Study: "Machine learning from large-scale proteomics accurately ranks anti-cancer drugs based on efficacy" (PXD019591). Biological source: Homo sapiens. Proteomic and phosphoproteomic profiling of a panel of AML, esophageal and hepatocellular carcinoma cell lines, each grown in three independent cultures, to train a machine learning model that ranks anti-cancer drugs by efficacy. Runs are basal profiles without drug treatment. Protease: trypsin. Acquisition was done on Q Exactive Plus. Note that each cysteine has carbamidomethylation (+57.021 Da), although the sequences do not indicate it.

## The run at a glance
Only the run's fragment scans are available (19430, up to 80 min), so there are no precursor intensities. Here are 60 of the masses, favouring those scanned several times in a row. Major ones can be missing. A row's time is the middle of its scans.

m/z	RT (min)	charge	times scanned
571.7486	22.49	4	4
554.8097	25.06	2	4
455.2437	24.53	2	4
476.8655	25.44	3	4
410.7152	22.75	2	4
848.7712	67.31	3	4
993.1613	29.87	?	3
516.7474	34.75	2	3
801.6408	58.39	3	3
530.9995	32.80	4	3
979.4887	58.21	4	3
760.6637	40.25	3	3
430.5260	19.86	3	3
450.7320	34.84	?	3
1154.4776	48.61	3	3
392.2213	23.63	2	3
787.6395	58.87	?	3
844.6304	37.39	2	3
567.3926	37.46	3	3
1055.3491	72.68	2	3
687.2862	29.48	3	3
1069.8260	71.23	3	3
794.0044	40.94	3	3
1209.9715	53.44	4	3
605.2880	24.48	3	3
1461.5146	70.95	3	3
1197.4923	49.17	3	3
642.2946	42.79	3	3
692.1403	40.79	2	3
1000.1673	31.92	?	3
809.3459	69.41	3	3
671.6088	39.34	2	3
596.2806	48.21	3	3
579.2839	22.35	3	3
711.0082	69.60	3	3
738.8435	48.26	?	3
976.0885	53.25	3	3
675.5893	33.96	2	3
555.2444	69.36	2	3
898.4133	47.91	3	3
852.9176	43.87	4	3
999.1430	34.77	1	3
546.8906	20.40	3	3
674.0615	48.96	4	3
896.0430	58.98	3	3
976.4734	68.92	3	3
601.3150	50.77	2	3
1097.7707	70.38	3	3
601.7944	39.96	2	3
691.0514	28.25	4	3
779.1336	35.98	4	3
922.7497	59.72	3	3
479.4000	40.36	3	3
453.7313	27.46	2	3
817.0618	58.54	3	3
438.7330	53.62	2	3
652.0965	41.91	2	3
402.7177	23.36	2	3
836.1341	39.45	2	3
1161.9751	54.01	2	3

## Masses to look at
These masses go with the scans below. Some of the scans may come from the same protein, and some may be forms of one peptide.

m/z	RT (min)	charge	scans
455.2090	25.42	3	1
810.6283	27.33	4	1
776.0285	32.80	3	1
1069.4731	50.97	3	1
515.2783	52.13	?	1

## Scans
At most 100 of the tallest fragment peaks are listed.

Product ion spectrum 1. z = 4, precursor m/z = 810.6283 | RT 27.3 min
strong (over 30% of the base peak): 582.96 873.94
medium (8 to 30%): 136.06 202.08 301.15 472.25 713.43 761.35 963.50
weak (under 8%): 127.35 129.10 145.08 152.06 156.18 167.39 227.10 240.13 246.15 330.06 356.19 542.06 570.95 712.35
Best candidate: SNVVS(+79.97)PTKNEDNGAPENSVEKPHEKPEAR (confidence 55%); alternatively SNVVSPT(+79.97)KNEDNGAPENSVEKPHEKPEAR (confidence 5%)
Identified fragments under the best match:
202.08  b2
227.10  internal PE
246.15  y2
301.15  b3
356.19  y6-H2O++
472.25  y4
582.96  y15+++
712.35  y6-NH3
873.94  y15++
963.50  y8

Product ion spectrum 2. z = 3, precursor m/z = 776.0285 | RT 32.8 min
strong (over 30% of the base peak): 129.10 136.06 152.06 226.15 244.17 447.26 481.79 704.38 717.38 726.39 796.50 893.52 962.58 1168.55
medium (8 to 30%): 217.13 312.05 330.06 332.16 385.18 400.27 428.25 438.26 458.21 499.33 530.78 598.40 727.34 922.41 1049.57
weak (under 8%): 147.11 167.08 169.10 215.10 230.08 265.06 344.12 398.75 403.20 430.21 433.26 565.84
Best candidate: VDKETNTET(+79.97)PAPS(+79.97)PTVVRPK (confidence 80%); alternatively VDKET(+79.97)NTETPAPS(+79.97)PTVVRPK (confidence 10%); alternatively VDKETNT(+79.97)ETPAPS(+79.97)PTVVRPK (confidence 10%)
Identified fragments under the best match:
129.10  y1-H2O
147.11  y1
215.10  b2
226.15  y2-H2O
244.17  y2
398.75  y7++
400.27  y3
433.26  y8-H3PO4++
481.79  y9-H3PO4++
499.33  y4
530.78  y9++
565.84  y11-H3PO4++
598.40  y5
796.50  y7
962.58  y9-H3PO4
1168.55  b11-H3PO4

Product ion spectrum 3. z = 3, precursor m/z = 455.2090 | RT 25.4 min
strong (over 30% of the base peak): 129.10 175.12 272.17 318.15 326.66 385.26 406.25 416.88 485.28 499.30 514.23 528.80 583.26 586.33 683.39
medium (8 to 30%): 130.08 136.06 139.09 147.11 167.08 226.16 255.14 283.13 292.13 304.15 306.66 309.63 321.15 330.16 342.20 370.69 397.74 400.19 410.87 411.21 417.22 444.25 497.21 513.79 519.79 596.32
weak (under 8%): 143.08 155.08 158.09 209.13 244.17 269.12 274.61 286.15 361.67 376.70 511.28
Best candidate: RENNS(+79.97)PSNLPR (confidence 99%)
Identified fragments:
158.09  y1-NH3
175.12  y1
255.14  y2-NH3
269.12  b2-NH3
272.17  y2
286.15  b2
292.13  b5-H3PO4++
342.20  y6++
376.70  y7-H3PO4++
385.26  y3
400.19  b3
497.21  b4-NH3
499.30  y4
514.23  b4
583.26  b5-H3PO4
586.33  y5
683.39  y6

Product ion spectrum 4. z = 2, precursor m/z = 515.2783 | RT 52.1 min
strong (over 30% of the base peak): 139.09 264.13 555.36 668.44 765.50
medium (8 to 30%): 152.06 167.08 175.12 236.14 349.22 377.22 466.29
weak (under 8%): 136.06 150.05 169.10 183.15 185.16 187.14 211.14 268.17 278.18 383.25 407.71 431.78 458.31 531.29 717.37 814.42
Best candidate: S(+79.97)PPLPAVIR (confidence 99%)
Identified fragments:
167.08  b2-H3PO4
169.10  internal PA
175.12  y1
183.15  internal PL-CO
211.14  internal PL
264.13  b3-H3PO4
268.17  internal PAV
278.18  y5++
377.22  b4-H3PO4
383.25  y7++
431.78  y8++
458.31  y4
466.29  precursor-H3PO4++
555.36  y5
668.44  y6
765.50  y7

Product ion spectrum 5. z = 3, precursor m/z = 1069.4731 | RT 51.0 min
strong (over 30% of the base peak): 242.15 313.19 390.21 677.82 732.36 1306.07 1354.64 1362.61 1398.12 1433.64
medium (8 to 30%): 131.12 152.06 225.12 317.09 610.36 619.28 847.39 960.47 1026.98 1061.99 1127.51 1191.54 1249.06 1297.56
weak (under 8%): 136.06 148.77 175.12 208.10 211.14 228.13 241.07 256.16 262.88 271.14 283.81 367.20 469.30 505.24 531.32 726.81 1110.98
Best candidate: LQAALDDEEAGGRPAMEPGNGS(+79.97)LDLGGDSAGR (confidence 90%)
Identified fragments:
175.12  y1
225.12  b2-NH3
228.13  internal LGG
242.15  b2
256.16  internal AAL
271.14  internal QAA
313.19  b3
367.20  b4-NH3
390.21  y4
505.24  y5
619.28  y7
677.82  y15-H3PO4++
726.81  y15++
732.36  y8
847.39  y9
960.47  y10
1026.98  y22-H3PO4++
1191.54  y25-H3PO4++
1249.06  y26-H3PO4++
1354.64  y15-H3PO4

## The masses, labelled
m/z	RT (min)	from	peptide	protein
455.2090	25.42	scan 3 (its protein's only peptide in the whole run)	RENNS(+79.97)PSNLPR	SCML1 (rests on one peptide)
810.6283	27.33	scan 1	SNVVS(+79.97)PTKNEDNGAPENSVEKPHEKPEAR (uncertain)	LARP4, if the peptide is right
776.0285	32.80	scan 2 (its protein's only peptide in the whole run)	VDKETNTET(+79.97)PAPS(+79.97)PTVVRPK (site uncertain)	WWC1 (rests on one peptide)
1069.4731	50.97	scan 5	LQAALDDEEAGGRPAMEPGNGS(+79.97)LDLGGDSAGR	HNRNPU
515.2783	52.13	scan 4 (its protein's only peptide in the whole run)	S(+79.97)PPLPAVIR	MORC2 (rests on one peptide)